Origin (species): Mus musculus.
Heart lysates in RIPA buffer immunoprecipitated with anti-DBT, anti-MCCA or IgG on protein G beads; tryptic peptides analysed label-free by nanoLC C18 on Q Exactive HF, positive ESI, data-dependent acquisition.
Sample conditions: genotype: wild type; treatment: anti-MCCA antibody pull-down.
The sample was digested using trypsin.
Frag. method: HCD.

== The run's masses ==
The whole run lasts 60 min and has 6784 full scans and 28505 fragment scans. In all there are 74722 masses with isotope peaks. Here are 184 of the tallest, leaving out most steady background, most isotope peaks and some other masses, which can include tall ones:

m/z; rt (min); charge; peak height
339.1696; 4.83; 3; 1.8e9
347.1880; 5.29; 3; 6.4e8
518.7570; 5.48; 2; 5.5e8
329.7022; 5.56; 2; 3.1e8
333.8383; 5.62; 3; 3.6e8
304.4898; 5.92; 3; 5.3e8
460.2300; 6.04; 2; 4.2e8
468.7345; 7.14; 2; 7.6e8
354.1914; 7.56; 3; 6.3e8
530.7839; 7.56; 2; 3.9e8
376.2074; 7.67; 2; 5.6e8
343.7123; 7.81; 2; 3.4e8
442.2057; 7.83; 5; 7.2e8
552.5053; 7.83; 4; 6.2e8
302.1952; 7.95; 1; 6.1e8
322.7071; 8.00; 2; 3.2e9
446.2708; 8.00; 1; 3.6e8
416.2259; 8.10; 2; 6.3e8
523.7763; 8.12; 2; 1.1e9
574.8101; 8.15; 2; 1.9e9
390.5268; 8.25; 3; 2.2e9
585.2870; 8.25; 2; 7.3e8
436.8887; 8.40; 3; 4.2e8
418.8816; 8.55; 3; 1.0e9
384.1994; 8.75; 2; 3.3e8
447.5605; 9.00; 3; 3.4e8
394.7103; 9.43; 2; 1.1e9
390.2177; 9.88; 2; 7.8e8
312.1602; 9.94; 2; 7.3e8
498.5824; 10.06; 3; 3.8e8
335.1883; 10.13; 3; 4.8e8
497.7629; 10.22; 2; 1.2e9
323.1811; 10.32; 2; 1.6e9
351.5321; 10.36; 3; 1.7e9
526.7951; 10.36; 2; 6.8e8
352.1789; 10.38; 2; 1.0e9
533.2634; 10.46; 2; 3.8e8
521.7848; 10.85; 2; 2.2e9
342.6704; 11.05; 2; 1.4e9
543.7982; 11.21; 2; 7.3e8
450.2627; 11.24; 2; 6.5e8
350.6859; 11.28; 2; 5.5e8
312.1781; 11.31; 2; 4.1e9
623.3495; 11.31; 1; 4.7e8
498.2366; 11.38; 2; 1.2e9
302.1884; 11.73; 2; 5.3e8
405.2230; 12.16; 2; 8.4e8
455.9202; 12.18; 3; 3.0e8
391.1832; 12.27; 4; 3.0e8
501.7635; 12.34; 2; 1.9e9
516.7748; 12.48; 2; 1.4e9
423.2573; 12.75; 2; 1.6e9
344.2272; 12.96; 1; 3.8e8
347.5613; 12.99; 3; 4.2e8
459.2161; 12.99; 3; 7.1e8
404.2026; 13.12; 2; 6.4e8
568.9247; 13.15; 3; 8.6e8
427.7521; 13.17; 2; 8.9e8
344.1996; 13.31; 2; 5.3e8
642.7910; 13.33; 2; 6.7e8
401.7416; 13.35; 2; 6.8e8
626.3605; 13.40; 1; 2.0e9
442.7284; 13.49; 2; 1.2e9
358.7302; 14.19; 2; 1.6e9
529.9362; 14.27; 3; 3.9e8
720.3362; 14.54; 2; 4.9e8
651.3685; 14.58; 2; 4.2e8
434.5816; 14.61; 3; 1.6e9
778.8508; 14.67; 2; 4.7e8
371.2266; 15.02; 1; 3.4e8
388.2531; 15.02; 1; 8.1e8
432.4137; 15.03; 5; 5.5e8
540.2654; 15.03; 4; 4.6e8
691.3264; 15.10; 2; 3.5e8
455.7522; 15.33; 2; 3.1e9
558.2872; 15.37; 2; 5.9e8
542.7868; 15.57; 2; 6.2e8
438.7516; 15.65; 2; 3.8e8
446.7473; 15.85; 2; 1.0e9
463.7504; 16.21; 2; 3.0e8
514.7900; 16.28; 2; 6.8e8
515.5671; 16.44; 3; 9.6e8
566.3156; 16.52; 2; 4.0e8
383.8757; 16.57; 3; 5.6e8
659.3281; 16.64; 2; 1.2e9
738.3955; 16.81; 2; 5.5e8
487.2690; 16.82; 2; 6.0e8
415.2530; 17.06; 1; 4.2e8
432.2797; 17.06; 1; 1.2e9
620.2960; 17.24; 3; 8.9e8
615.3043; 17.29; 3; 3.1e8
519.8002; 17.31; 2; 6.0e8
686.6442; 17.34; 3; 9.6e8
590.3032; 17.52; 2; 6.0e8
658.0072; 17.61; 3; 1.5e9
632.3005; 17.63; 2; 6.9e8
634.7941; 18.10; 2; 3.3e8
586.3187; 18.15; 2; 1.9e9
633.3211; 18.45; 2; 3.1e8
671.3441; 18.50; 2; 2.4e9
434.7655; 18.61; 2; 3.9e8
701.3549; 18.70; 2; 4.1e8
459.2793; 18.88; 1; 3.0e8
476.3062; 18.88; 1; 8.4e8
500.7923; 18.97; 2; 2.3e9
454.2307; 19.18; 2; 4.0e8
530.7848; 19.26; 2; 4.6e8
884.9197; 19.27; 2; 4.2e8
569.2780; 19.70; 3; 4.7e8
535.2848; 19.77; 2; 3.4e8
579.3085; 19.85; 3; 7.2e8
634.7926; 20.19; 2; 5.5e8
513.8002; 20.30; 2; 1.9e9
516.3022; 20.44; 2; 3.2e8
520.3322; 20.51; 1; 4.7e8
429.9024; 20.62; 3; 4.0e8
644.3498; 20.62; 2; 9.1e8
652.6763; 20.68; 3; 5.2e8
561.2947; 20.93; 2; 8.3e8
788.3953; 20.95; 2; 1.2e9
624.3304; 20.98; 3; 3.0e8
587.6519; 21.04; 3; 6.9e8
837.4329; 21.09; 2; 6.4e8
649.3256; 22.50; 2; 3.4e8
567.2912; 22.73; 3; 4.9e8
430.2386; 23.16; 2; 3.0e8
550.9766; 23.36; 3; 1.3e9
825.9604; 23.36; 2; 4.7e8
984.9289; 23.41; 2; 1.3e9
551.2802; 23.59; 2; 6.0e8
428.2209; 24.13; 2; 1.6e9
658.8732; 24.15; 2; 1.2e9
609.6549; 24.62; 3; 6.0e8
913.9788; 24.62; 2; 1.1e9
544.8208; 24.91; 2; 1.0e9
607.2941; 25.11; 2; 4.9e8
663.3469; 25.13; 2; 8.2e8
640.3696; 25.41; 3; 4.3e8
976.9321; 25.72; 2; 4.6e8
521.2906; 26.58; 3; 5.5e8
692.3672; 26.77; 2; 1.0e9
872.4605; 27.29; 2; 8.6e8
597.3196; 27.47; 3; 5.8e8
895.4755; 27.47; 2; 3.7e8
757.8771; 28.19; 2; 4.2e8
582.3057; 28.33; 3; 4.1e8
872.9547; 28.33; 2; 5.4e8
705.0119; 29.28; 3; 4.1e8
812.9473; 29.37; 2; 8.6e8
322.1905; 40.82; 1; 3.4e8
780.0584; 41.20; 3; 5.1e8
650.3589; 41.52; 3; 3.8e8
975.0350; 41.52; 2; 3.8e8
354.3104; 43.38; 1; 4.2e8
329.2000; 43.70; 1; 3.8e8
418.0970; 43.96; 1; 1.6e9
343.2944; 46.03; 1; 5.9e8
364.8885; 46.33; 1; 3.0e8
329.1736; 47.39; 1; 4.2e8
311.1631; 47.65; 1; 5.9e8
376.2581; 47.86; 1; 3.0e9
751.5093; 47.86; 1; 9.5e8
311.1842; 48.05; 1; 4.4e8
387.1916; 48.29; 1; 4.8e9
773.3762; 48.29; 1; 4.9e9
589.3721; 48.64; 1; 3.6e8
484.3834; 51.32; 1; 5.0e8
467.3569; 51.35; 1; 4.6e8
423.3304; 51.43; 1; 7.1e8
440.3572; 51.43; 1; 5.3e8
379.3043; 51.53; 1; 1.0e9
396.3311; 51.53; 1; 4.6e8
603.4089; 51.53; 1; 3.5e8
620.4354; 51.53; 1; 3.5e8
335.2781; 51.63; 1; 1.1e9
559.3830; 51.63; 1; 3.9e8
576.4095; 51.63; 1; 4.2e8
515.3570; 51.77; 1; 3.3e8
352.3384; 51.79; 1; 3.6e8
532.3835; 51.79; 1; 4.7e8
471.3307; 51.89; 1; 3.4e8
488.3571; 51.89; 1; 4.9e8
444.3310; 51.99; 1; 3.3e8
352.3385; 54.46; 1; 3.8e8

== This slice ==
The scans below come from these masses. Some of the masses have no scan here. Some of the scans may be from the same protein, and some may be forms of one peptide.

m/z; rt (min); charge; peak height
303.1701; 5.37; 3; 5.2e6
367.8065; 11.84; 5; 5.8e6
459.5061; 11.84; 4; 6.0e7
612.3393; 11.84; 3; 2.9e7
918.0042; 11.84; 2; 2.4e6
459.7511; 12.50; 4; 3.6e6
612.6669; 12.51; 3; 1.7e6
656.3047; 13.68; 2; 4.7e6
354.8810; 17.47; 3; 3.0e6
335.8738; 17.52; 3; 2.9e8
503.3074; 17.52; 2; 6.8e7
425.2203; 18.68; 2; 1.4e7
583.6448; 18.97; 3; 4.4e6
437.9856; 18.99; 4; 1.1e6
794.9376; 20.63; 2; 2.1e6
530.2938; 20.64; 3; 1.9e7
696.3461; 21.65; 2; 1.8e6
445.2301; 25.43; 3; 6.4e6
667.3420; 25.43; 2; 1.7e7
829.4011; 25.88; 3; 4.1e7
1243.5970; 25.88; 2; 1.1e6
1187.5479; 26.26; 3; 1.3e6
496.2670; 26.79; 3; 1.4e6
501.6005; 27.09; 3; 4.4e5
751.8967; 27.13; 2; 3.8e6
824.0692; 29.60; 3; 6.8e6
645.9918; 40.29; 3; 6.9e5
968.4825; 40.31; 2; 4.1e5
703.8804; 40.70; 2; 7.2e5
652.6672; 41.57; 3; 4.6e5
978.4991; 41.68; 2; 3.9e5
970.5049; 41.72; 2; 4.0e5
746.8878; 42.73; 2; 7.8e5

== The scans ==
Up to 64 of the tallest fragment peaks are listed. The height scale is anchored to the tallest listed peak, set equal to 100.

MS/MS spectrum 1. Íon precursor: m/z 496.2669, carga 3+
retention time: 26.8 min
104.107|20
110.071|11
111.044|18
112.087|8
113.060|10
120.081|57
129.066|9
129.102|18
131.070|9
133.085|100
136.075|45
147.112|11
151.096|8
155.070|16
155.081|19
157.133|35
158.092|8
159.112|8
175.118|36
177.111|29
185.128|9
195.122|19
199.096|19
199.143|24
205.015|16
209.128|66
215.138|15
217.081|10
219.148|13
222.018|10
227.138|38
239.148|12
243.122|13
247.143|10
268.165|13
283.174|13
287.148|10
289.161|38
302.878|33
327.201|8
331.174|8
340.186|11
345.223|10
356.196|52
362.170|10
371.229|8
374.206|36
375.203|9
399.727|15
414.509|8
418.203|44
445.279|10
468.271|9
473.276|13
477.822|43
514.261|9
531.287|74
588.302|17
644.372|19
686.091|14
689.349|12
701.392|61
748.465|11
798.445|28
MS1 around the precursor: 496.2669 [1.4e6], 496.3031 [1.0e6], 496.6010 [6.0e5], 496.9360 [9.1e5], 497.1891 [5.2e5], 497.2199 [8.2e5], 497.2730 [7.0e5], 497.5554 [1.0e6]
Peptide: [Delta:H(2)C(2)]-VTFVDTPGIIENR - 90%
From: Sarcalumenin (Srl, Q7TQ48)
Explained peaks: 112.087 immonium R-NH3 | 120.081 immonium F | 155.081 int(PG) | 158.092 y1-NH3 | 175.118 y1 | 199.143 a2 | 209.128 b2-H2O | 217.081 int(DT) | 219.148 int(FV-CO) | 227.138 b2 | 247.143 int(FV) | 268.165 int(PGI) | 289.161 y2 | 356.196 b3-H2O | 362.170 int(FVD) | 374.206 b3 | 399.727 y7 2+ | 418.203 y3 | 445.279 a4 | 473.276 b4 | 514.261 y4-NH3 | 531.287 y4 | 588.302 b5 | 644.372 y5 | 689.349 b6 | 701.392 y6 | 798.445 y7

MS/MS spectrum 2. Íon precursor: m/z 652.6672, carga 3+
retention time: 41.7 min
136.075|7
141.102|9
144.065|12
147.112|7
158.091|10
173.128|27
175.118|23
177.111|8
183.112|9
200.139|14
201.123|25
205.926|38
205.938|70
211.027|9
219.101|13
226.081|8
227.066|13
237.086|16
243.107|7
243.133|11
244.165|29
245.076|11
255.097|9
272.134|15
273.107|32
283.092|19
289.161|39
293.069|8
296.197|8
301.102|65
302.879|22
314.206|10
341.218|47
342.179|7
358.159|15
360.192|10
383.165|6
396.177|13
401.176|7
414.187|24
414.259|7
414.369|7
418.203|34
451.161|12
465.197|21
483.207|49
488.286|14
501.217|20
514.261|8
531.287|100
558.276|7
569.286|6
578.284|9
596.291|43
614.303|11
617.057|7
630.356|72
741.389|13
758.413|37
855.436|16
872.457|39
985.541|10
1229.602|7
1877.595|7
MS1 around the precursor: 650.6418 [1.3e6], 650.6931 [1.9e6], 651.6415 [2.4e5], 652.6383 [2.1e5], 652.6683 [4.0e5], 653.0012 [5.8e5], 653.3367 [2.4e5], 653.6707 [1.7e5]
Peptide: [Acetyl]-EEISLLEDLNQVIENR - 90%
From: Sarcalumenin (Srl, Q7TQ48)
Explained peaks: 144.065 a1 | 158.091 y1-NH3 | 173.128 int(IS-CO) | 175.118 y1 | 183.112 int(IS-H2O) | 201.123 int(IS) | 227.066 int(ED-H2O) | 243.107 int(NQ) | 243.133 int(EI) | 245.076 int(ED) | 272.134 y2-NH3 | 273.107 a2 | 283.092 b2-H2O | 289.161 y2 | 296.197 int(ISL-H2O) | 301.102 b2 | 314.206 int(ISL) | 341.218 int(QVI) | 342.179 int(NQV) | 358.159 int(LED) | 396.177 b3-H2O | 401.176 y3-NH3 | 414.187 b3 | 418.203 y3 | 483.207 b4-H2O | 501.217 b4 | 514.261 y4-NH3 | 531.287 y4 | 596.291 b5-H2O | 614.303 b5 | 630.356 y5 | 741.389 y6-NH3 | 758.413 y6 | 855.436 y7-NH3 | 872.457 y7 | 985.541 y8 | 1229.602 y10

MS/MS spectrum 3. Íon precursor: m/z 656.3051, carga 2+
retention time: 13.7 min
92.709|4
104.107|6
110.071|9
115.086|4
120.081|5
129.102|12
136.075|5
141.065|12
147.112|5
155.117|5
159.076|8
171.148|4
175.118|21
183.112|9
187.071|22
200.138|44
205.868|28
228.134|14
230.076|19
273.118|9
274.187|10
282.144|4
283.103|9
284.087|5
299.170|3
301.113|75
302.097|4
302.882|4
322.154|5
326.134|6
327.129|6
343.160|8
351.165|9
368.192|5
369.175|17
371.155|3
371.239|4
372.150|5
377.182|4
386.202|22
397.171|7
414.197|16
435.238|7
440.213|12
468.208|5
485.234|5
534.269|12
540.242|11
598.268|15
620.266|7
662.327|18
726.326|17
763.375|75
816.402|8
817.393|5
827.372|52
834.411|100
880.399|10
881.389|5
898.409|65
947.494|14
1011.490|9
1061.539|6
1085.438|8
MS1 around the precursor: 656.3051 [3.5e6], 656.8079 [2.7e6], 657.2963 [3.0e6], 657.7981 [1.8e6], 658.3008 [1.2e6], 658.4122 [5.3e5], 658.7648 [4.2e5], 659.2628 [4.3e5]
Peptide: ADNLATQM[Dioxidation]LM[Oxidation]R - 90%
From: Sarcalumenin (Srl, Q7TQ48)
Explained peaks: 159.076 a2 | 175.118 y1 | 187.071 b2 | 273.118 a3 | 283.103 b3-H2O | 284.087 b3-NH3 | 299.170 int(NLA) | 301.113 b3 | 322.154 y2 | 343.160 int(DNL) | 371.239 y3-CH4SO | 386.202 a4 | 397.171 b4-NH3 | 414.197 b4 | 435.238 y3 | 468.208 b5-NH3 | 485.234 b5 | 534.269 y4-CH4SO | 598.268 y4 | 662.327 y5-CH4SO | 726.326 y5 | 763.375 y6-CH4SO | 827.372 y6 | 834.411 y7-CH4SO | 880.399 y7-H2O | 881.389 y7-NH3 | 898.409 y7 | 947.494 y8-CH4SO | 1011.490 y8 | 1061.539 y9-CH4SO

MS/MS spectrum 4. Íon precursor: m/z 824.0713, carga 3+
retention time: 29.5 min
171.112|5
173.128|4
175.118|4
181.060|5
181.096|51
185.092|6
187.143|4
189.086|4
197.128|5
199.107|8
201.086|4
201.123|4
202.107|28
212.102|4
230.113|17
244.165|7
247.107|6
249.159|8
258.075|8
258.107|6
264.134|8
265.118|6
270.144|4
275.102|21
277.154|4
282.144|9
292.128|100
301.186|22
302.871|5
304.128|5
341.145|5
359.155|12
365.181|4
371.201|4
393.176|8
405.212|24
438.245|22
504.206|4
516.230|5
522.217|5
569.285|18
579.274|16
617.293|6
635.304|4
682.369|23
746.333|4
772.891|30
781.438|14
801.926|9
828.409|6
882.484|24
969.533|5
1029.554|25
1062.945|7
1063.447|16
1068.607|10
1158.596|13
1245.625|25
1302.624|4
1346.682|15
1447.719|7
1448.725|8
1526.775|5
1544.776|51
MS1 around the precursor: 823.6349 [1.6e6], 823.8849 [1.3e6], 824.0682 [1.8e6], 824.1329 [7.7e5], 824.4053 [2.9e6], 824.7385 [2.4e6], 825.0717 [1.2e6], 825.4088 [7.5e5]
Peptide: YQLYTGAEPTTSEFTVLMHGPK - 99%
From: Sarcalumenin (Srl, Q7TQ48)
Explained peaks: 171.112 int(PT-CO) | 173.128 int(TV-CO) | 181.096 int(PT-H2O) | 189.086 int(TS) | 199.107 int(PT) | 201.086 int(AE) | 201.123 int(TV) | 212.102 int(TGA-H2O) | 230.113 int(TGA) | 244.165 y2 | 247.107 int(YT-H2O) | 249.159 int(LY-CO) | 258.107 int(GAE) | 264.134 a2 | 265.118 int(YT) | 275.102 b2-NH3 | 277.154 int(LY) | 292.128 b2 | 301.186 y3 | 359.155 int(TGAE) | 393.176 int(YTGA) | 405.212 b3 | 438.245 y4 | 516.230 int(PTTSE) | 569.285 y5 | 682.369 y6 | 772.891 y14 2+ | 781.438 y7 | 828.409 y15-H2O 2+ | 882.484 y8 | 1029.554 y9 | 1158.596 y10 | 1245.625 y11 | 1346.682 y12 | 1447.719 y13 | 1448.725 y13 isotope | 1526.775 y14-H2O | 1544.776 y14

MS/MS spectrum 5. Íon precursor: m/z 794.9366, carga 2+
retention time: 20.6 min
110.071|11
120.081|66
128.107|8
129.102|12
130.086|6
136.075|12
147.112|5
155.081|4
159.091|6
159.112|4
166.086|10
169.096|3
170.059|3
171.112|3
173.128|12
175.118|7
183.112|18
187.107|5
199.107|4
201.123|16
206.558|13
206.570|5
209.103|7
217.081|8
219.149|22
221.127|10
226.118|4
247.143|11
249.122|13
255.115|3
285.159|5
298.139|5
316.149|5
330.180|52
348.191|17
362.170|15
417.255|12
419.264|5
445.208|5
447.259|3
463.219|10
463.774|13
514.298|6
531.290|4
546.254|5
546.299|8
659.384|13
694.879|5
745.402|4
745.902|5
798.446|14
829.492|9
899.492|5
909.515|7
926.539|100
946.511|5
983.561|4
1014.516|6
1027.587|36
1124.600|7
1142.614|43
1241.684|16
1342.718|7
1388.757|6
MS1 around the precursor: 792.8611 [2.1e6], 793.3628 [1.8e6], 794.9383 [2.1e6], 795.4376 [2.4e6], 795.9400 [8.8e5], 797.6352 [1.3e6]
Peptide: VTFVDTPGIIENRK - 99%
From: Sarcalumenin (Srl, Q7TQ48)
Explained peaks: 120.081 immonium F | 129.102 y1-H2O | 130.086 y1-NH3 | 147.112 y1 | 155.081 int(PG) | 171.112 int(GI) | 173.128 a2 | 183.112 b2-H2O | 199.107 int(TP) | 201.123 b2 | 217.081 int(DT) | 219.149 int(FV-CO) | 221.127 int(TF-CO) | 247.143 int(FV) | 249.122 int(TF) | 298.139 int(VDT-H2O) | 316.149 int(VDT) | 330.180 b3-H2O | 348.191 b3 | 362.170 int(FVD) | 417.255 y3 | 419.264 a4 | 447.259 b4 | 463.219 int(TFVD) | 463.774 y8 2+ | 514.298 y9 2+ | 546.299 y4 | 659.384 y5 | 694.879 y12 2+ | 745.402 y13 2+ | 745.902 y13 2+ isotope | 829.492 y7 | 909.515 y8-NH3 | 926.539 y8 | 1027.587 y9 | 1124.600 y10-H2O | 1142.614 y10 | 1241.684 y11 | 1388.757 y12

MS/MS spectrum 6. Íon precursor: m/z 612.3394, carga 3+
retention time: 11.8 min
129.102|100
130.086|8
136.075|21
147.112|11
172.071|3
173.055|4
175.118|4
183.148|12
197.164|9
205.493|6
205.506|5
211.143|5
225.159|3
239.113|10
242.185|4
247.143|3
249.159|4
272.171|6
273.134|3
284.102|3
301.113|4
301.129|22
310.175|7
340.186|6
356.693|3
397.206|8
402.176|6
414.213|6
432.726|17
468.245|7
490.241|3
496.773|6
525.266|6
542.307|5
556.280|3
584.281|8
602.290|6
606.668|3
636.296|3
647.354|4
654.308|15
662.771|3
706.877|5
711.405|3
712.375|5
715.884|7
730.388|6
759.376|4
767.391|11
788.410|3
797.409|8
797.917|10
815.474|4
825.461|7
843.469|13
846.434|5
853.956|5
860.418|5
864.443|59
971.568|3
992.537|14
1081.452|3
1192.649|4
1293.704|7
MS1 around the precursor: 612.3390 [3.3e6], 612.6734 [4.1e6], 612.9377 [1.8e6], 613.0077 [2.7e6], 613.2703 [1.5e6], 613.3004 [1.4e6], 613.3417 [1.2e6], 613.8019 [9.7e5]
Peptide: KIYHTSIKPLEQSYK - 99%
From: Sarcalumenin (Srl, Q7TQ48)
Explained peaks: 129.102 y1-H2O | 130.086 y1-NH3 | 136.075 immonium Y | 147.112 y1 | 183.148 int(PL-CO) | 211.143 int(PL) | 225.159 b2-NH3 | 239.113 int(HT) | 242.185 b2 | 273.134 int(YH-CO) | 301.129 int(YH) | 310.175 y2 | 340.186 int(PLE) | 356.693 b6-H2O 2+ | 397.206 y3 | 402.176 int(YHT) | 414.213 int(IYH) | 432.726 y7 2+ | 468.245 int(PLEQ) | 496.773 y8 2+ | 525.266 y4 | 542.307 b4 | 606.668 prec-NH3 3+ | 636.296 y5-H2O | 647.354 y11 2+ | 654.308 y5 | 706.877 y12-H2O 2+ | 712.375 b6-H2O | 715.884 y12 2+ | 730.388 b6 | 767.391 y6 | 788.410 y13-H2O 2+ | 797.409 y13 2+ | 797.917 y13 2+ isotope | 815.474 a7 | 825.461 b7-H2O | 843.469 b7 | 846.434 y7-H2O | 853.956 y14 2+ | 864.443 y7 | 971.568 b8 | 992.537 y8 | 1192.649 y10 | 1293.704 y11

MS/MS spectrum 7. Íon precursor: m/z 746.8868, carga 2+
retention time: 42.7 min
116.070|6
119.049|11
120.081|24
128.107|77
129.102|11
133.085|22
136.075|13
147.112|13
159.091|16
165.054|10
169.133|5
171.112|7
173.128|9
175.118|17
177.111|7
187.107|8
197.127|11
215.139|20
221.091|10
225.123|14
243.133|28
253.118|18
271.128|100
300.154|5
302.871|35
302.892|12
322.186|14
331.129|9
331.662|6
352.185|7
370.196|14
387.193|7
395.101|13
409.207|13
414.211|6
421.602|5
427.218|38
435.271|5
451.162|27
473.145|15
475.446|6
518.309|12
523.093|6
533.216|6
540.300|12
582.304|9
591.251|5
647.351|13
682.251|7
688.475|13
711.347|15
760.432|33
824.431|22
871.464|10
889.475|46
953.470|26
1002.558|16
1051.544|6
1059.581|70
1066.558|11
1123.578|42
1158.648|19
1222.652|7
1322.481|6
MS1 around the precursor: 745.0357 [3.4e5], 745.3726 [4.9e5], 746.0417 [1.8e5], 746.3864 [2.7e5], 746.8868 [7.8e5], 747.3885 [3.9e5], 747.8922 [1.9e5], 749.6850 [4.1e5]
Peptide: [Acetyl]-LDVGLELEM[Oxidation]LFR - 85%
From: Sarcalumenin (Srl, Q7TQ48)
Explained peaks: 120.081 immonium F | 128.107 a1 | 171.112 int(GL) | 175.118 y1 | 243.133 a2 | 253.118 b2-H2O | 271.128 b2 | 300.154 int(GLE) | 322.186 y2 | 352.185 b3-H2O | 370.196 b3 | 409.207 b4-H2O | 427.218 b4 | 435.271 y3 | 518.309 y4-CH4SO | 540.300 b5 | 582.304 y4 | 647.351 y5-CH4SO | 711.347 y5 | 760.432 y6-CH4SO | 824.431 y6 | 889.475 y7-CH4SO | 953.470 y7 | 1002.558 y8-CH4SO | 1059.581 y9-CH4SO | 1066.558 y8 | 1123.578 y9 | 1158.648 y10-CH4SO | 1222.652 y10

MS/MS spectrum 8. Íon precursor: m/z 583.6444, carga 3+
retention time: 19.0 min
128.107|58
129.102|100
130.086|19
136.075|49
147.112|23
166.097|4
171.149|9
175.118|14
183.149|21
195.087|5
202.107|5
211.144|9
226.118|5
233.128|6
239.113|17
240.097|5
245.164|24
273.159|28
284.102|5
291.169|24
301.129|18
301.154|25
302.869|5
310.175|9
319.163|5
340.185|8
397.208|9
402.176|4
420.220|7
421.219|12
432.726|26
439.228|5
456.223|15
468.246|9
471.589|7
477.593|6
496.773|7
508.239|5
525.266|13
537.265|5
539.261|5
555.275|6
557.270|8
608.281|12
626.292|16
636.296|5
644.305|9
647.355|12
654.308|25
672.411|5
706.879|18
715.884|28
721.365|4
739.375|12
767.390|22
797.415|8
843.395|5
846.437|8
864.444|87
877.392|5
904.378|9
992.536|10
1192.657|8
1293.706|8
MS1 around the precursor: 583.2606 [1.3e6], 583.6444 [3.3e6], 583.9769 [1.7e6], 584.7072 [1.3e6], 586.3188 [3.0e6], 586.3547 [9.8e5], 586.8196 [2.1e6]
Against scan 6, the neutral mass is about 86.08 Da lighter. Shared peaks include scan 6's y7 2+, y8, y8 2+, y10, y11, y11 2+, y12 2+ and y13 2+. Moved by the same mass: scan 6's b4 to 456.223 (b3 here), b6 to 644.305 (b5 here).
Peptide: [Acetyl]-IYHTSIKPLEQSYK - 85%
From: Sarcalumenin (Srl, Q7TQ48)
Explained peaks: 128.107 a1 | 129.102 y1-H2O | 130.086 y1-NH3 | 136.075 immonium Y | 147.112 y1 | 183.149 int(PL-CO) | 211.144 int(PL) | 239.113 int(HT) | 291.169 a2 | 301.129 int(YH) | 301.154 b2-H2O | 310.175 y2 | 319.163 b2 | 340.185 int(PLE) | 397.208 y3 | 402.176 int(YHT) | 432.726 y7 2+ | 439.228 int(HTSI) | 456.223 b3 | 468.246 int(PLEQ) | 477.593 y12 3+ | 496.773 y8 2+ | 508.239 y4-NH3 | 525.266 y4 | 539.261 b4-H2O | 555.275 int(PLEQS) | 557.270 b4 | 626.292 b5-H2O | 636.296 y5-H2O | 644.305 b5 | 647.355 y11 2+ | 654.308 y5 | 706.879 y12-H2O 2+ | 715.884 y12 2+ | 739.375 b6-H2O | 767.390 y6 | 797.415 y13 2+ | 846.437 y7-H2O | 864.444 y7 | 992.536 y8 | 1192.657 y10 | 1293.706 y11

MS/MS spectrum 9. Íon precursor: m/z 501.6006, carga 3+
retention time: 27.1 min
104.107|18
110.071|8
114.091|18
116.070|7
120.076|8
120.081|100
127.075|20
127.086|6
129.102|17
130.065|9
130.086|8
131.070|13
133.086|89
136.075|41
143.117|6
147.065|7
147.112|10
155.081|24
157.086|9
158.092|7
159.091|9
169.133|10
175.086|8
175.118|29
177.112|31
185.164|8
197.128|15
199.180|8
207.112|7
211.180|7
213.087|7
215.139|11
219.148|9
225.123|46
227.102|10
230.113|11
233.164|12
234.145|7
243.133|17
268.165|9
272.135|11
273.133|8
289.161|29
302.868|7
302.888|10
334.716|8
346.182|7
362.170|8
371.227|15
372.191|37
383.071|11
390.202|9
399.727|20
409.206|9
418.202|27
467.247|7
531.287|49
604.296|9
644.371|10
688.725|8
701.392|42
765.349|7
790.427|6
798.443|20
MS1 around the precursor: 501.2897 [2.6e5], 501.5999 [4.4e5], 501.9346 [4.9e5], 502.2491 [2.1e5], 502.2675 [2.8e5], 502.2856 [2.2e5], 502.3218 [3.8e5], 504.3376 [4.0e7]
Relative to scan 1, this peptide measures about 16.00 Da heavier. Recurring here: that scan's y1, y2, y3, y4, y5, y6, y7 and y7 2+. Shifted by that mass: that scan's b2 to 243.133, b3 to 390.202, b5 to 604.296.
Peptide: [Acetyl]-VTFVDTPGIIENR - 85%
From: Sarcalumenin (Srl, Q7TQ48)
Explained peaks: 114.091 a1 | 120.081 immonium F | 127.086 int(PG-CO) | 155.081 int(PG) | 158.092 y1-NH3 | 175.118 y1 | 215.139 a2 | 225.123 b2-H2O | 243.133 b2 | 268.165 int(PGI) | 272.135 y2-NH3 | 289.161 y2 | 362.170 int(FVD) | 372.191 b3-H2O | 390.202 b3 | 399.727 y7 2+ | 418.202 y3 | 531.287 y4 | 604.296 b5 | 644.371 y5 | 701.392 y6 | 798.443 y7

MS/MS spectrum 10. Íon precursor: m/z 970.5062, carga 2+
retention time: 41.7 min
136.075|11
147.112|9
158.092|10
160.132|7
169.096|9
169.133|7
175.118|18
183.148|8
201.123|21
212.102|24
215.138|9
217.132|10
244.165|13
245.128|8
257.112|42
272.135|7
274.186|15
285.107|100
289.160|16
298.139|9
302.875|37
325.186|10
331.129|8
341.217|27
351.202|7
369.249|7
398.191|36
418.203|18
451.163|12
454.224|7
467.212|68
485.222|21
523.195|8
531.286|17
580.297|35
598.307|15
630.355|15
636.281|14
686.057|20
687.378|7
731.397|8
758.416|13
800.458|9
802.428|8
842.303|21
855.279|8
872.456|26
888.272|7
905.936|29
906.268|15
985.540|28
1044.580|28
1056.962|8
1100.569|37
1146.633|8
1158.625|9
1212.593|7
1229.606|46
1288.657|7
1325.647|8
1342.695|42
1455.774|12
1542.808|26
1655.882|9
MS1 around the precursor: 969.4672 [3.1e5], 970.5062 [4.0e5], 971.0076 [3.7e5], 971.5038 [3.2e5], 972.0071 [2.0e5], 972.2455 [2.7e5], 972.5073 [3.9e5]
Against scan 2, the neutral mass is about 15.98 Da lighter. Recurring here: scan 2's y2, y3, y4, y5, y6, y7, y8 and y10. Shifted by that mass: scan 2's b4 to 485.222, b5 to 598.307.
Peptide: [Delta:H(2)C(2)]-EEISLLEDLNQVIENR - 90%
From: Sarcalumenin (Srl, Q7TQ48)
Explained peaks: 158.092 y1-NH3 | 175.118 y1 | 201.123 int(IS) | 257.112 a2 | 272.135 y2-NH3 | 285.107 b2 | 289.160 y2 | 341.217 int(QVI) | 398.191 b3 | 418.203 y3 | 467.212 b4-H2O | 485.222 b4 | 531.286 y4 | 580.297 b5-H2O | 598.307 b5 | 630.355 y5 | 758.416 y6 | 872.456 y7 | 985.540 y8 | 1100.569 y9 | 1229.606 y10 | 1342.695 y11 | 1455.774 y12 | 1542.808 y13 | 1655.882 y14

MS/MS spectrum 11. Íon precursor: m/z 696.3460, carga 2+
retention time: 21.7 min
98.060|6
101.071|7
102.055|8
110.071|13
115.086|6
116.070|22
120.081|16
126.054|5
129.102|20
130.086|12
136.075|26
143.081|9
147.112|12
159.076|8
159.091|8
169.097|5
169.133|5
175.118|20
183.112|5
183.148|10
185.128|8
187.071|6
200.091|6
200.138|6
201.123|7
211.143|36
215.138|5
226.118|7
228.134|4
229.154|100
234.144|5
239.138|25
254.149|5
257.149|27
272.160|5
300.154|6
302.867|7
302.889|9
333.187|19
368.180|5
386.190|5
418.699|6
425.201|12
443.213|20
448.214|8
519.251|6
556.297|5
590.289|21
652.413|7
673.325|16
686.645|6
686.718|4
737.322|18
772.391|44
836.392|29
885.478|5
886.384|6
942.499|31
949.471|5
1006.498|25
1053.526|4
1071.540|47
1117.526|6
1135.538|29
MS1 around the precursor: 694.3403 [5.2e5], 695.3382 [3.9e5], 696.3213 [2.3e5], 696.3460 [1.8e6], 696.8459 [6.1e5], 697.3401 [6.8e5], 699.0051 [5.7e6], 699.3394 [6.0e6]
Peptide: [Acetyl]-TIEGIVM[Oxidation]AADSAR - 60%
From: Sarcalumenin (Srl, Q7TQ48), if the peptide is right
Explained peaks: 102.055 immonium E | 115.086 int(AA-CO) | 116.070 a1 | 143.081 int(AA) | 159.076 int(SA) | 175.118 y1 | 187.071 int(EG) | 229.154 a2 | 239.138 b2-H2O | 257.149 b2 | 300.154 int(IEG) | 333.187 y3 | 368.180 b3-H2O | 386.190 b3 | 418.699 y8 2+ | 425.201 b4-H2O | 443.213 b4 | 448.214 y4 | 519.251 y5 | 556.297 b5 | 590.289 y6 | 673.325 y7-CH4SO | 737.322 y7 | 772.391 y8-CH4SO | 836.392 y8 | 885.478 y9-CH4SO | 942.499 y10-CH4SO | 949.471 y9 | 1006.498 y10 | 1071.540 y11-CH4SO | 1117.526 y11-H2O | 1135.538 y11

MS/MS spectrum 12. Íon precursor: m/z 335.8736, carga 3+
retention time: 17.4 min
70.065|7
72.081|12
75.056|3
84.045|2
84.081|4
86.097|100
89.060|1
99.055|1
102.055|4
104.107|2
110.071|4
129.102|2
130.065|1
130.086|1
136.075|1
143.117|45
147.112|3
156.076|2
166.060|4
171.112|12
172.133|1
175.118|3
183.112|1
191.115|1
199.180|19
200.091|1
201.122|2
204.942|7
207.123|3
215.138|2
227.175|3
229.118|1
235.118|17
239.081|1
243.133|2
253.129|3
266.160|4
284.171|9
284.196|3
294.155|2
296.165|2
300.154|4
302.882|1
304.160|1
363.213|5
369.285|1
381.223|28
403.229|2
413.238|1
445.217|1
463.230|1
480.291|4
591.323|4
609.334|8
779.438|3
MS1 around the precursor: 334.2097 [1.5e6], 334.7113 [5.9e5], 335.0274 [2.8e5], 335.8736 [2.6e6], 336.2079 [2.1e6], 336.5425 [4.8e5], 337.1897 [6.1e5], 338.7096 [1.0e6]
Peptide: LIGIEVPHK - 99%
From: Sarcalumenin (Srl, Q7TQ48)
Explained peaks: 70.065 immonium P | 72.081 immonium V | 84.045 immonium E-H2O | 84.081 immonium K-NH3 | 86.097 immonium L/I | 102.055 immonium E | 110.071 immonium H | 129.102 y1-H2O | 130.086 y1-NH3 | 143.117 int(IG-CO) | 147.112 y1 | 171.112 int(IG) | 191.115 y3 2+ | 199.180 a2 | 201.122 int(EV-CO) | 207.123 int(PH-CO) | 215.138 int(IE-CO) | 227.175 b2 | 229.118 int(EV) | 235.118 int(PH) | 243.133 int(IE) | 266.160 y2-H2O | 284.171 y2 | 284.196 b3 | 296.165 y5-H2O 2+ | 300.154 int(GIE) | 363.213 y3-H2O | 381.223 y3 | 413.238 int(IGIE) | 463.230 int(EVPH) | 480.291 y4 | 591.323 y5-H2O | 609.334 y5 | 779.438 y7

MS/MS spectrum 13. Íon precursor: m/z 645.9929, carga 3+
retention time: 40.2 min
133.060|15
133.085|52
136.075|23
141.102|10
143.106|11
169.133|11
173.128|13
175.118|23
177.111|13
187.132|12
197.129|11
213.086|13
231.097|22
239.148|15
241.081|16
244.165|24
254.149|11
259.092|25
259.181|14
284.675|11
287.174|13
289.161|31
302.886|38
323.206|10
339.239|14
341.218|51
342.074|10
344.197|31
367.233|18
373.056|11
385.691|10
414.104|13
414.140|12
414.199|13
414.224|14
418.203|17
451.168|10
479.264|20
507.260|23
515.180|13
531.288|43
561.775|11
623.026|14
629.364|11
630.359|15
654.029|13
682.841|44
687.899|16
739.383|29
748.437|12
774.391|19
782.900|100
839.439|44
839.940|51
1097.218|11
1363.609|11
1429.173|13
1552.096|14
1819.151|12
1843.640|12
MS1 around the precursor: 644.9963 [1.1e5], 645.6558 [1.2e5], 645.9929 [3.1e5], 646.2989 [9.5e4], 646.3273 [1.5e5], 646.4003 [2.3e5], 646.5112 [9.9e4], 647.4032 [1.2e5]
Against scan 10, the neutral mass is about 4.04 Da lighter. Recurring here: scan 10's y1, y2, y3, y4 and y5.
Peptide: EEISLLEDLNQVIENR with a sodium ion in place of a proton (+21.982 Da); the site is not settled - 90%
From: Sarcalumenin (Srl, Q7TQ48)
Explained peaks: 175.118 y1 | 231.097 a2 | 241.081 b2-H2O | 259.092 b2 | 289.161 y2 | 341.218 int(QVI) | 418.203 y3 | 531.288 y4 | 561.775 y9 2+ | 630.359 y5 | 682.841 y11 2+ | 739.383 y12 2+ | 774.391 y13-NH3 2+ | 782.900 y13 2+ | 839.439 y14 2+ | 839.940 y14 2+ isotope

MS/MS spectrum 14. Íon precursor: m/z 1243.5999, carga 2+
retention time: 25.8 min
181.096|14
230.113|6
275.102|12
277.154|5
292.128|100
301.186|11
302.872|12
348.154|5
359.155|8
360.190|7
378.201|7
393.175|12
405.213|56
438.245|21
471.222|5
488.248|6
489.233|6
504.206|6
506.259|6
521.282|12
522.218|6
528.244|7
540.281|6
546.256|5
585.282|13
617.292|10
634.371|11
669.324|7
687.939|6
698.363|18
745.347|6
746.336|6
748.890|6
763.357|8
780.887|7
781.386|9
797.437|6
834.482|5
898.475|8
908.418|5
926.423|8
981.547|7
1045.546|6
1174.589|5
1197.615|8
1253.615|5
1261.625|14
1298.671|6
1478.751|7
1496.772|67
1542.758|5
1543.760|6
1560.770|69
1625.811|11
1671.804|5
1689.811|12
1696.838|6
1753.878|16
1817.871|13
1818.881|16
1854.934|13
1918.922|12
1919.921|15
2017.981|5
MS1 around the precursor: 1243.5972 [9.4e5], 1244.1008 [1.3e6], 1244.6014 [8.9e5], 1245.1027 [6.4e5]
Relative to scan 4, this peptide measures about 15.99 Da heavier. Recurring here: scan 4's b2, b3, y3 and y4. Shifted by that mass: that scan's y5 to 585.282, y6 to 698.363, y7 to 797.437, y8 to 898.475, y9 to 1045.546.
Peptide: YQLYTGAEPTTSEFTVLM[Oxidation]HGPK - 99%
From: Sarcalumenin (Srl, Q7TQ48)
Explained peaks: 230.113 int(TGA) | 275.102 b2-NH3 | 277.154 int(LY) | 292.128 b2 | 301.186 y3 | 359.155 int(TGAE) | 360.190 int(LYT-H2O) | 378.201 int(LYT) | 393.175 int(YTGA) | 405.213 b3 | 438.245 y4 | 506.259 int(QLYT) | 521.282 y5-CH4SO | 585.282 y5 | 634.371 y6-CH4SO | 669.324 b5 | 698.363 y6 | 748.890 y14-CH4SO 2+ | 780.887 y14 2+ | 781.386 y14 2+ isotope | 797.437 y7 | 834.482 y8-CH4SO | 898.475 y8 | 908.418 b8-H2O | 926.423 b8 | 981.547 y9-CH4SO | 1045.546 y9 | 1174.589 y10 | 1261.625 y11 | 1298.671 y12-CH4SO | 1496.772 y14-CH4SO | 1542.758 y14-H2O | 1543.760 y14-H2O isotope | 1560.770 y14 | 1625.811 y15-CH4SO | 1671.804 y15-H2O | 1689.811 y15 | 1753.878 y17-CH4SO | 1817.871 y17 | 1818.881 y17 isotope | 1918.922 y18 | 1919.921 y18 isotope | 2017.981 y19-CH4SO

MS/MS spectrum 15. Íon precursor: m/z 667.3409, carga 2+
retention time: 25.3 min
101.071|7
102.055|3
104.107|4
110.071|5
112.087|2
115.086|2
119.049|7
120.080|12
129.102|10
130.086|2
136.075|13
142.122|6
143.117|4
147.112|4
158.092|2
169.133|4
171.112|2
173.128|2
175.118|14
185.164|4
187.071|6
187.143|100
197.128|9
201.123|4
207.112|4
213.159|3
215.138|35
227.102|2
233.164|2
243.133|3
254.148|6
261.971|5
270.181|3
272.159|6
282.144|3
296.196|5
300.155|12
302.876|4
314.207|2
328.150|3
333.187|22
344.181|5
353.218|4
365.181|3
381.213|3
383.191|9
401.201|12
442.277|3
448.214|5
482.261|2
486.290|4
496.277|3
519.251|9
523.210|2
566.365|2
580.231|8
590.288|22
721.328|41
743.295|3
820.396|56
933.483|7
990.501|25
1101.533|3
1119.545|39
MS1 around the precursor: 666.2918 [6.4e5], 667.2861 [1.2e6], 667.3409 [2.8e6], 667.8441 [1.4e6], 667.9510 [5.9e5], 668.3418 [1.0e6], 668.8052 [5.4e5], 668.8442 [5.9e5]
Peptide: TIEGIVMAADSAR - 99%
From: Sarcalumenin (Srl, Q7TQ48)
Explained peaks: 102.055 immonium E | 112.087 immonium R-NH3 | 143.117 int(GI-CO) | 158.092 y1-NH3 | 171.112 int(GI) | 175.118 y1 | 185.164 int(IV-CO) | 187.071 int(EG) | 187.143 a2 | 197.128 b2-H2O | 213.159 int(IV) | 215.138 b2 | 243.133 int(IE) | 270.181 int(GIV) | 282.144 int(IEG-H2O) | 300.155 int(IEG) | 333.187 y3 | 344.181 b3 | 383.191 b4-H2O | 401.201 b4 | 448.214 y4 | 496.277 b5-H2O | 519.251 y5 | 590.288 y6 | 721.328 y7 | 820.396 y8 | 933.483 y9 | 990.501 y10 | 1101.533 y11-H2O | 1119.545 y11

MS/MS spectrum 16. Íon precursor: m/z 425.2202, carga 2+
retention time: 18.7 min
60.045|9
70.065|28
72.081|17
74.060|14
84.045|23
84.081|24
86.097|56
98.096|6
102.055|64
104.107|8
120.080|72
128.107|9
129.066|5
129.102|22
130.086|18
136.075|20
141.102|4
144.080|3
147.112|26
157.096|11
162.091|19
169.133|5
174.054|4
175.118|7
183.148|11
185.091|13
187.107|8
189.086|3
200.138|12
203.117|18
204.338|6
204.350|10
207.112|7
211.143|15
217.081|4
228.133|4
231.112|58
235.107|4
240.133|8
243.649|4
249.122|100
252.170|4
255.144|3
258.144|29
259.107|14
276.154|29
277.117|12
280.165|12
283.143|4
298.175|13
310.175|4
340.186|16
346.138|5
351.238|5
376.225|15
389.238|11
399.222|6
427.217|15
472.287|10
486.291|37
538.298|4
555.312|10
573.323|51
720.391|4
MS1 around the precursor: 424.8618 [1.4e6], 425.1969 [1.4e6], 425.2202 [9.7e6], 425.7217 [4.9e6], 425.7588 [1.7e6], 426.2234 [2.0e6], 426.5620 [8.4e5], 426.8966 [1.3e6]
Peptide: [Acetyl]-SFSPLEK - 85%
From: Sarcalumenin (Srl, Q7TQ48)
Explained peaks: 60.045 immonium S | 70.065 immonium P | 84.045 immonium E-H2O | 84.081 immonium K-NH3 | 86.097 immonium L/I | 102.055 a1 | 120.080 immonium F | 129.102 y1-H2O | 130.086 y1-NH3 | 147.112 y1 | 157.096 int(SP-CO) | 183.148 int(PL-CO) | 185.091 int(SP) | 207.112 int(FS-CO) | 211.143 int(PL) | 235.107 int(FS) | 243.649 y4 2+ | 249.122 a2 | 258.144 y2-H2O | 259.107 b2-H2O | 276.154 y2 | 277.117 b2 | 280.165 int(SPL-H2O) | 298.175 int(SPL) | 340.186 int(PLE) | 346.138 b3-H2O | 389.238 y3 | 427.217 int(SPLE) | 486.291 y4 | 555.312 y5-H2O | 573.323 y5 | 720.391 y6

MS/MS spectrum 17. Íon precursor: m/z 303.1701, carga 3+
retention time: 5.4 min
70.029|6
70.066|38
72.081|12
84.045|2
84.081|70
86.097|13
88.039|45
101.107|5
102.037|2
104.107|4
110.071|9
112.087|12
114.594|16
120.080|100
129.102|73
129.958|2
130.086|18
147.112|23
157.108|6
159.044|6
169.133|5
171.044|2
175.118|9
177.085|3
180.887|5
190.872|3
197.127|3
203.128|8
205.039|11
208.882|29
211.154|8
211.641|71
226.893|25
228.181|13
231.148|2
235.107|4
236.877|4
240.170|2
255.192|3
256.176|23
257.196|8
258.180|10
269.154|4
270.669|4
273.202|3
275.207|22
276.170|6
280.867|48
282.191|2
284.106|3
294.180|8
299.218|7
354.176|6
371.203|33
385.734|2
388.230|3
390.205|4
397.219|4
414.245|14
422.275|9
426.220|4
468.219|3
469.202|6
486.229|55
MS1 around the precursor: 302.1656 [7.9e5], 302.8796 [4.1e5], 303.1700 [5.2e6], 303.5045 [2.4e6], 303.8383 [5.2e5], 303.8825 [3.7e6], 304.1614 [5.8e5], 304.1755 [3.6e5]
Peptide: RVDDFKK - 99%
From: Caveolae-associated protein 1 (Cavin1, O54724)
Explained peaks: 72.081 immonium V | 84.081 immonium K-NH3 | 88.039 immonium D | 101.107 immonium K | 112.087 immonium R-NH3 | 120.080 b2-NH3 2+ | 129.102 y1-H2O | 130.086 y1-NH3 | 147.112 y1 | 203.128 y3-NH3 2+ | 211.641 y3 2+ | 228.181 a2 | 235.107 b4-NH3 2+ | 256.176 b2 | 257.196 y2-H2O | 258.180 y2-NH3 | 269.154 y4 2+ | 275.207 y2 | 276.170 int(FK) | 354.176 b3-NH3 | 371.203 b3 | 422.275 y3 | 468.219 b4-H2O | 469.202 b4-NH3 | 486.229 b4

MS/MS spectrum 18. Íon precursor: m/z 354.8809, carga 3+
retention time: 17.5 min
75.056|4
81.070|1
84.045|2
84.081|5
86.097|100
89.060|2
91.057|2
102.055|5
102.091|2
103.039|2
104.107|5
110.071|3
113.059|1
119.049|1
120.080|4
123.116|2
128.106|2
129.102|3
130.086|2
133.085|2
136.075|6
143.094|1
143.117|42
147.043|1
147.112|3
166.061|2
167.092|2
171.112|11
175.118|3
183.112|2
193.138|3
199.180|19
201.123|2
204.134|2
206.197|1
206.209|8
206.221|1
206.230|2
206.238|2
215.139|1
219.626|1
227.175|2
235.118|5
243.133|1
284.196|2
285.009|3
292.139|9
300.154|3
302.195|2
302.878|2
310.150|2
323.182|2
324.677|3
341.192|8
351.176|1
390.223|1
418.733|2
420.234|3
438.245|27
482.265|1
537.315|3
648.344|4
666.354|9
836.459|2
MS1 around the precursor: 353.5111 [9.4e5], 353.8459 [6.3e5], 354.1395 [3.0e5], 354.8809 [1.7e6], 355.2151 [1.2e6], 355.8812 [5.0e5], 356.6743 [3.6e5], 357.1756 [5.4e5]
Relative to scan 12, the neutral mass is about 57.02 Da heavier. Shared peaks include that scan's b2, b3 and y1. Shifted by that mass, divided by the ion's charge: that scan's y2 to 341.192, y3 to 438.245, y3 2+ to 219.626, y4 to 537.315, y5 to 666.354.
Peptide: LIGIEVPH[Carbamidomethyl]K - 75%
From: Sarcalumenin (Srl, Q7TQ48), if the peptide is right
Explained peaks: 84.045 immonium E-H2O | 84.081 immonium K-NH3 | 86.097 immonium L/I | 102.055 immonium E | 110.071 immonium H | 129.102 y1-H2O | 130.086 y1-NH3 | 143.117 int(IG-CO) | 147.112 y1 | 171.112 int(IG) | 199.180 a2 | 215.139 int(IE-CO) | 219.626 y3 2+ | 227.175 b2 | 243.133 int(IE) | 284.196 b3 | 292.139 int(PH[Carbamidomethyl]) | 300.154 int(GIE) | 323.182 y2-H2O | 324.677 y5-H2O 2+ | 341.192 y2 | 390.223 y6 2+ | 418.733 y7 2+ | 420.234 y3-H2O | 438.245 y3 | 537.315 y4 | 648.344 y5-H2O | 666.354 y5 | 836.459 y7

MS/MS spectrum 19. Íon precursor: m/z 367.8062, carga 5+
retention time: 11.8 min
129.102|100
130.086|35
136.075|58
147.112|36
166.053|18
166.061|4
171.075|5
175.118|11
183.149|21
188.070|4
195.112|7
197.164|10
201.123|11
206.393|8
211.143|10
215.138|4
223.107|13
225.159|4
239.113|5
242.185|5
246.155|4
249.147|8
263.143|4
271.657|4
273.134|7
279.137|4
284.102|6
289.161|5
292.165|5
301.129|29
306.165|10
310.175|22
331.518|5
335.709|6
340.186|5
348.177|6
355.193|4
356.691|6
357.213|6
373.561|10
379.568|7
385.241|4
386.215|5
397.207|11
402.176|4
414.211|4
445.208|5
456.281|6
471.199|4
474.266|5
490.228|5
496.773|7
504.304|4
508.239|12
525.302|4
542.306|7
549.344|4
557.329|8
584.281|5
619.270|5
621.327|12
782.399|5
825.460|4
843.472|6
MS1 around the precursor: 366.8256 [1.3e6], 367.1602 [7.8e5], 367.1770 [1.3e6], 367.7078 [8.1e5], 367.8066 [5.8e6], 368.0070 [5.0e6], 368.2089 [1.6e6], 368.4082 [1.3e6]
The same neutral mass as scan 6, in a different charge state and at about the same time. Recurring here: that scan's b2, b4, b7, y1, y2, y3 and y8 2+.
Peptide: KIYHTSIKPLEQSYK - 90%
From: Sarcalumenin (Srl, Q7TQ48)
Explained peaks: 129.102 y1-H2O | 130.086 y1-NH3 | 136.075 immonium Y | 147.112 y1 | 225.159 b2-NH3 | 242.185 b2 | 263.143 b4-NH3 2+ | 271.657 b4 2+ | 292.165 y2-H2O | 310.175 y2 | 331.518 y8 3+ | 340.186 int(PLE) | 356.691 b6-H2O 2+ | 397.207 y3 | 402.176 int(YHT) | 414.211 int(IYH) | 496.773 y8 2+ | 508.239 y4-NH3 | 542.306 b4 | 825.460 b7-H2O | 843.472 b7

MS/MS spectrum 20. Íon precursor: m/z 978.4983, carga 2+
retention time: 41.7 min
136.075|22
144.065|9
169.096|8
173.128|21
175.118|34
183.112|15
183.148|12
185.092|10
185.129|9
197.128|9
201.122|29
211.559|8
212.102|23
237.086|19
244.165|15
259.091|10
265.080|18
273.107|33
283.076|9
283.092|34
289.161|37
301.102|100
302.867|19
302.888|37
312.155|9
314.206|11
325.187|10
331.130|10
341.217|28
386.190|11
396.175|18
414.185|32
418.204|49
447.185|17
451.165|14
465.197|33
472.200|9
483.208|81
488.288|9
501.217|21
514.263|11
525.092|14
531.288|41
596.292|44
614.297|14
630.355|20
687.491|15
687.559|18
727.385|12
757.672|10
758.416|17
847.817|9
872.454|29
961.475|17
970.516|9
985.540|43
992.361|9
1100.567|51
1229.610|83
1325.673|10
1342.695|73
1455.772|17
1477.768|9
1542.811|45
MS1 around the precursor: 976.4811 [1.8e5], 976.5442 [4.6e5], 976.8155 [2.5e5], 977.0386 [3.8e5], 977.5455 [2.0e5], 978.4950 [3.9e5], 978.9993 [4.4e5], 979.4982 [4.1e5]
Same neutral mass as scan 2, in a different charge state and at about the same time. Recurring here: scan 2's y2, y3, y4, y5, y6, y7, y8 and y10.
Peptide: [Acetyl]-EEISLLEDLNQVIENR - 80%
From: Sarcalumenin (Srl, Q7TQ48), if the peptide is right
Explained peaks: 144.065 a1 | 173.128 int(IS-CO) | 175.118 y1 | 183.112 int(IS-H2O) | 201.122 int(IS) | 273.107 a2 | 283.092 b2-H2O | 289.161 y2 | 301.102 b2 | 314.206 int(ISL) | 341.217 int(QVI) | 386.190 a3 | 396.175 b3-H2O | 414.185 b3 | 418.204 y3 | 472.200 int(EDLN) | 483.208 b4-H2O | 501.217 b4 | 514.263 y4-NH3 | 531.288 y4 | 596.292 b5-H2O | 614.297 b5 | 630.355 y5 | 727.385 b6 | 758.416 y6 | 872.454 y7 | 985.540 y8 | 1100.567 y9 | 1229.610 y10 | 1325.673 y11-NH3 | 1342.695 y11 | 1455.772 y12 | 1542.811 y13

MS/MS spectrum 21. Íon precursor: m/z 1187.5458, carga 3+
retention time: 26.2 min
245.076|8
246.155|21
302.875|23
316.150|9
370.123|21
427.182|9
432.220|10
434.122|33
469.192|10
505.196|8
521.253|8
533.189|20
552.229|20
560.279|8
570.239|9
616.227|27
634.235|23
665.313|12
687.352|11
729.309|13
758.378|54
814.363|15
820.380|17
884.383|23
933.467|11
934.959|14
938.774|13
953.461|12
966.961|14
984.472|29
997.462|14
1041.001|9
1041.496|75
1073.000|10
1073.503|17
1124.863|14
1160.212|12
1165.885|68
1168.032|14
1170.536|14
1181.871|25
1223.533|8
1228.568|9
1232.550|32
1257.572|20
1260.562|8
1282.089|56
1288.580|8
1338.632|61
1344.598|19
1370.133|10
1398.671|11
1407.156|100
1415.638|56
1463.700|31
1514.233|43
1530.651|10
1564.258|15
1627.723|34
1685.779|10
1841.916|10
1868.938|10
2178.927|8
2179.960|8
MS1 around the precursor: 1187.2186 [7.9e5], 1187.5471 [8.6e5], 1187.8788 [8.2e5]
Peptide: [Carbamyl]-M[Oxidation]EDVTLHIVERPYSGFPDASSEGPEPTQGEAR - 40%
From: Caveolae-associated protein 1 (Cavin1, O54724), if the peptide is right
Explained peaks: 245.076 int(ED) | 246.155 y2 | 316.150 int(DVT) | 432.220 y4 | 521.253 y10 2+ | 560.279 y5 | 758.378 y7 | 814.363 y16 2+ | 984.472 y9 | 1041.496 y10 | 1073.503 b18 2+ | 1168.032 y22 2+ | 1170.536 y11 | 1181.871 prec-NH3 3+ | 1223.533 y23-H2O 2+ | 1232.550 y23 2+ | 1257.572 y12 | 1260.562 b22 2+ | 1282.089 y24 2+ | 1338.632 y25 2+ | 1344.598 y13 | 1407.156 y26 2+ | 1415.638 y14 | 1463.700 y27 2+ | 1514.233 y28 2+ | 1530.651 y15 | 1627.723 y16 | 1685.779 y31 2+ | 2178.927 y21

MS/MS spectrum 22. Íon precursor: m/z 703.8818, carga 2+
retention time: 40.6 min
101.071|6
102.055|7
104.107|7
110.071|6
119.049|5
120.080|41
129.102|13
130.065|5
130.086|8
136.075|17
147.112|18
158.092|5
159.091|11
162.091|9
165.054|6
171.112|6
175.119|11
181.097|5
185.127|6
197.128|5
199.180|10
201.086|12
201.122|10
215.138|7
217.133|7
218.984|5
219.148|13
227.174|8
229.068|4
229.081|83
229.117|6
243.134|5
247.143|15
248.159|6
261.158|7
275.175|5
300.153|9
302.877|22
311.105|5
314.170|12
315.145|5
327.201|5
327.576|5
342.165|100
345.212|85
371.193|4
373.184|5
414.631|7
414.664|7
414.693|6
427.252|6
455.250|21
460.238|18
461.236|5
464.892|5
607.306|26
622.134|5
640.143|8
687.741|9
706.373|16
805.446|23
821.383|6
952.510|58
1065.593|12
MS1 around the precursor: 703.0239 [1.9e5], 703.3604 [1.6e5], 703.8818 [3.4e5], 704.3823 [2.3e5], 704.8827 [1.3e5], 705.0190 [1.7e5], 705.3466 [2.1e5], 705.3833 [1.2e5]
Peptide: [Acetyl]-ADLIFVVFDPTK - 85%
From: Sarcalumenin (Srl, Q7TQ48)
Explained peaks: 120.080 immonium F | 129.102 y1-H2O | 130.086 y1-NH3 | 147.112 y1 | 199.180 int(LI-CO) | 201.086 a2 | 201.122 int(DL-CO) | 219.148 int(FV-CO) | 227.174 int(LI) | 229.081 b2 | 229.117 int(DL) | 247.143 int(FV) | 248.159 y2 | 261.158 int(IF) | 314.170 a3 | 327.201 y3-H2O | 342.165 b3 | 345.212 y3 | 427.252 a4 | 455.250 b4 | 460.238 y4 | 461.236 int(VVFD) | 607.306 y5 | 706.373 y6 | 805.446 y7 | 952.510 y8 | 1065.593 y9

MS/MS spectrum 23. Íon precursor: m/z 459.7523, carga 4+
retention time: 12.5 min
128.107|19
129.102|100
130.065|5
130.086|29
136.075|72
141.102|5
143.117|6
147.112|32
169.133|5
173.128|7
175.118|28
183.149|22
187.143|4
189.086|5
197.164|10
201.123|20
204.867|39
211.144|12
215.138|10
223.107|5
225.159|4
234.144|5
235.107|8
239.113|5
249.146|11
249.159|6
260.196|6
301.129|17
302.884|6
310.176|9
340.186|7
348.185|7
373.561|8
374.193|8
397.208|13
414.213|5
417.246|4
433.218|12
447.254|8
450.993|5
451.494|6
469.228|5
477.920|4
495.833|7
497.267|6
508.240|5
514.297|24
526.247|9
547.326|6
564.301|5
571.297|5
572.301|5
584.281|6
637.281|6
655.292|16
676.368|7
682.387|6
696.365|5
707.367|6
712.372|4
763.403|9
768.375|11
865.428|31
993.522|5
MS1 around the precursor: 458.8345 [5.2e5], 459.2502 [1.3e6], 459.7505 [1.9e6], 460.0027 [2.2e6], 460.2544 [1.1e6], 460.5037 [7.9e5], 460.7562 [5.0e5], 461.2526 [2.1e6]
Against scan 6, this peptide measures about 0.98 Da heavier. Shared peaks include that scan's y1, y2 and y3. Moved by the same mass, divided by the ion's charge: scan 6's y4 to 526.247, y5 to 655.292, y6 to 768.375, y7 to 865.428, y7 2+ to 433.218.
Peptide: KIYHTSIKPLEQ[Deamidated]SYK - 99%
From: Sarcalumenin (Srl, Q7TQ48)
Explained peaks: 129.102 y1-H2O | 130.086 y1-NH3 | 136.075 immonium Y | 147.112 y1 | 225.159 b2-NH3 | 310.176 y2 | 340.186 int(PLE) | 397.208 y3 | 414.213 int(IYH) | 433.218 y7 2+ | 469.228 int(PLEQ[Deamidated]) | 477.920 y12 3+ | 497.267 y8 2+ | 508.240 y4-H2O | 526.247 y4 | 637.281 y5-H2O | 655.292 y5 | 707.367 y12-H2O 2+ | 712.372 b6-H2O | 768.375 y6 | 865.428 y7 | 993.522 y8

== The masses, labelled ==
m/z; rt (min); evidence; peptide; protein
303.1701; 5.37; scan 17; RVDDFKK; Cavin1
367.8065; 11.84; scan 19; KIYHTSIKPLEQSYK; Srl
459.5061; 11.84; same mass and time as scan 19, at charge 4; KIYHTSIKPLEQSYK; Srl
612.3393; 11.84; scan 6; KIYHTSIKPLEQSYK; Srl
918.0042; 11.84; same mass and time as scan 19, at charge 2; KIYHTSIKPLEQSYK; Srl
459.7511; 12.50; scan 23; KIYHTSIKPLEQ[Deamidated]SYK; Srl
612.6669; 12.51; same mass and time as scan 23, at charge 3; KIYHTSIKPLEQ[Deamidated]SYK; Srl
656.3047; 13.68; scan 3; ADNLATQM[Dioxidation]LM[Oxidation]R; Srl
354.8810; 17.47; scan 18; LIGIEVPH[Carbamidomethyl]K (uncertain); Srl, if the peptide is right
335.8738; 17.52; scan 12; LIGIEVPHK; Srl
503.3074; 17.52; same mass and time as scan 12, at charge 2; LIGIEVPHK; Srl
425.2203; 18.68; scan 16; [Acetyl]-SFSPLEK; Srl
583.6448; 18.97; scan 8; [Acetyl]-IYHTSIKPLEQSYK; Srl
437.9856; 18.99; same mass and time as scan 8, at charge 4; [Acetyl]-IYHTSIKPLEQSYK; Srl
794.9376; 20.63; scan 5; VTFVDTPGIIENRK; Srl
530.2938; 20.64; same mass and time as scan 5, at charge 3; VTFVDTPGIIENRK; Srl
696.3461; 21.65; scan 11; [Acetyl]-TIEGIVM[Oxidation]AADSAR (uncertain); Srl, if the peptide is right
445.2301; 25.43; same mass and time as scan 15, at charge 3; TIEGIVMAADSAR; Srl
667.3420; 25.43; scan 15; TIEGIVMAADSAR; Srl
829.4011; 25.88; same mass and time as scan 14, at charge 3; YQLYTGAEPTTSEFTVLM[Oxidation]HGPK; Srl
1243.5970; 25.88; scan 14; YQLYTGAEPTTSEFTVLM[Oxidation]HGPK; Srl
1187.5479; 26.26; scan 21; [Carbamyl]-M[Oxidation]EDVTLHIVERPYSGFPDASSEGPEPTQGEAR (only a guess); Cavin1, if the peptide is right
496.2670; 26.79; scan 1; [Delta:H(2)C(2)]-VTFVDTPGIIENR; Srl
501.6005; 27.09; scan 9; [Acetyl]-VTFVDTPGIIENR; Srl
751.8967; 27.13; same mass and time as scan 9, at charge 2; [Acetyl]-VTFVDTPGIIENR; Srl
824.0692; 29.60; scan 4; YQLYTGAEPTTSEFTVLMHGPK; Srl
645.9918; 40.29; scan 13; EEISLLEDLNQVIENR, carrying a sodium ion in place of a proton (+21.982 Da) at an undetermined site; Srl
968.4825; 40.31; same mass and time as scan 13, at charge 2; EEISLLEDLNQVIENR + a sodium ion in place of a proton (+21.982 Da) (site open); Srl
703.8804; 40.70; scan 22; [Acetyl]-ADLIFVVFDPTK; Srl
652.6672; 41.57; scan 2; [Acetyl]-EEISLLEDLNQVIENR; Srl
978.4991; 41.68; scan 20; [Acetyl]-EEISLLEDLNQVIENR (uncertain); Srl, if the peptide is right
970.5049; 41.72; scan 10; [Delta:H(2)C(2)]-EEISLLEDLNQVIENR; Srl
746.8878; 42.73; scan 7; [Acetyl]-LDVGLELEM[Oxidation]LFR; Srl

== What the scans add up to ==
- Scans 1, 2, 3, 4, 5, 6, 7, 8, 9, 10, 12, 13, 14, 15, 16, 19, 22 and 23: 12 peptides of Sarcalumenin (Srl, Q7TQ48). These scans cover residues 61-75, 120-141, 144-163, 172-180, 185-198, 217-240, 256-266 and 309-324 of its 472 residues. Scans 11, 18 and 20 may belong here too.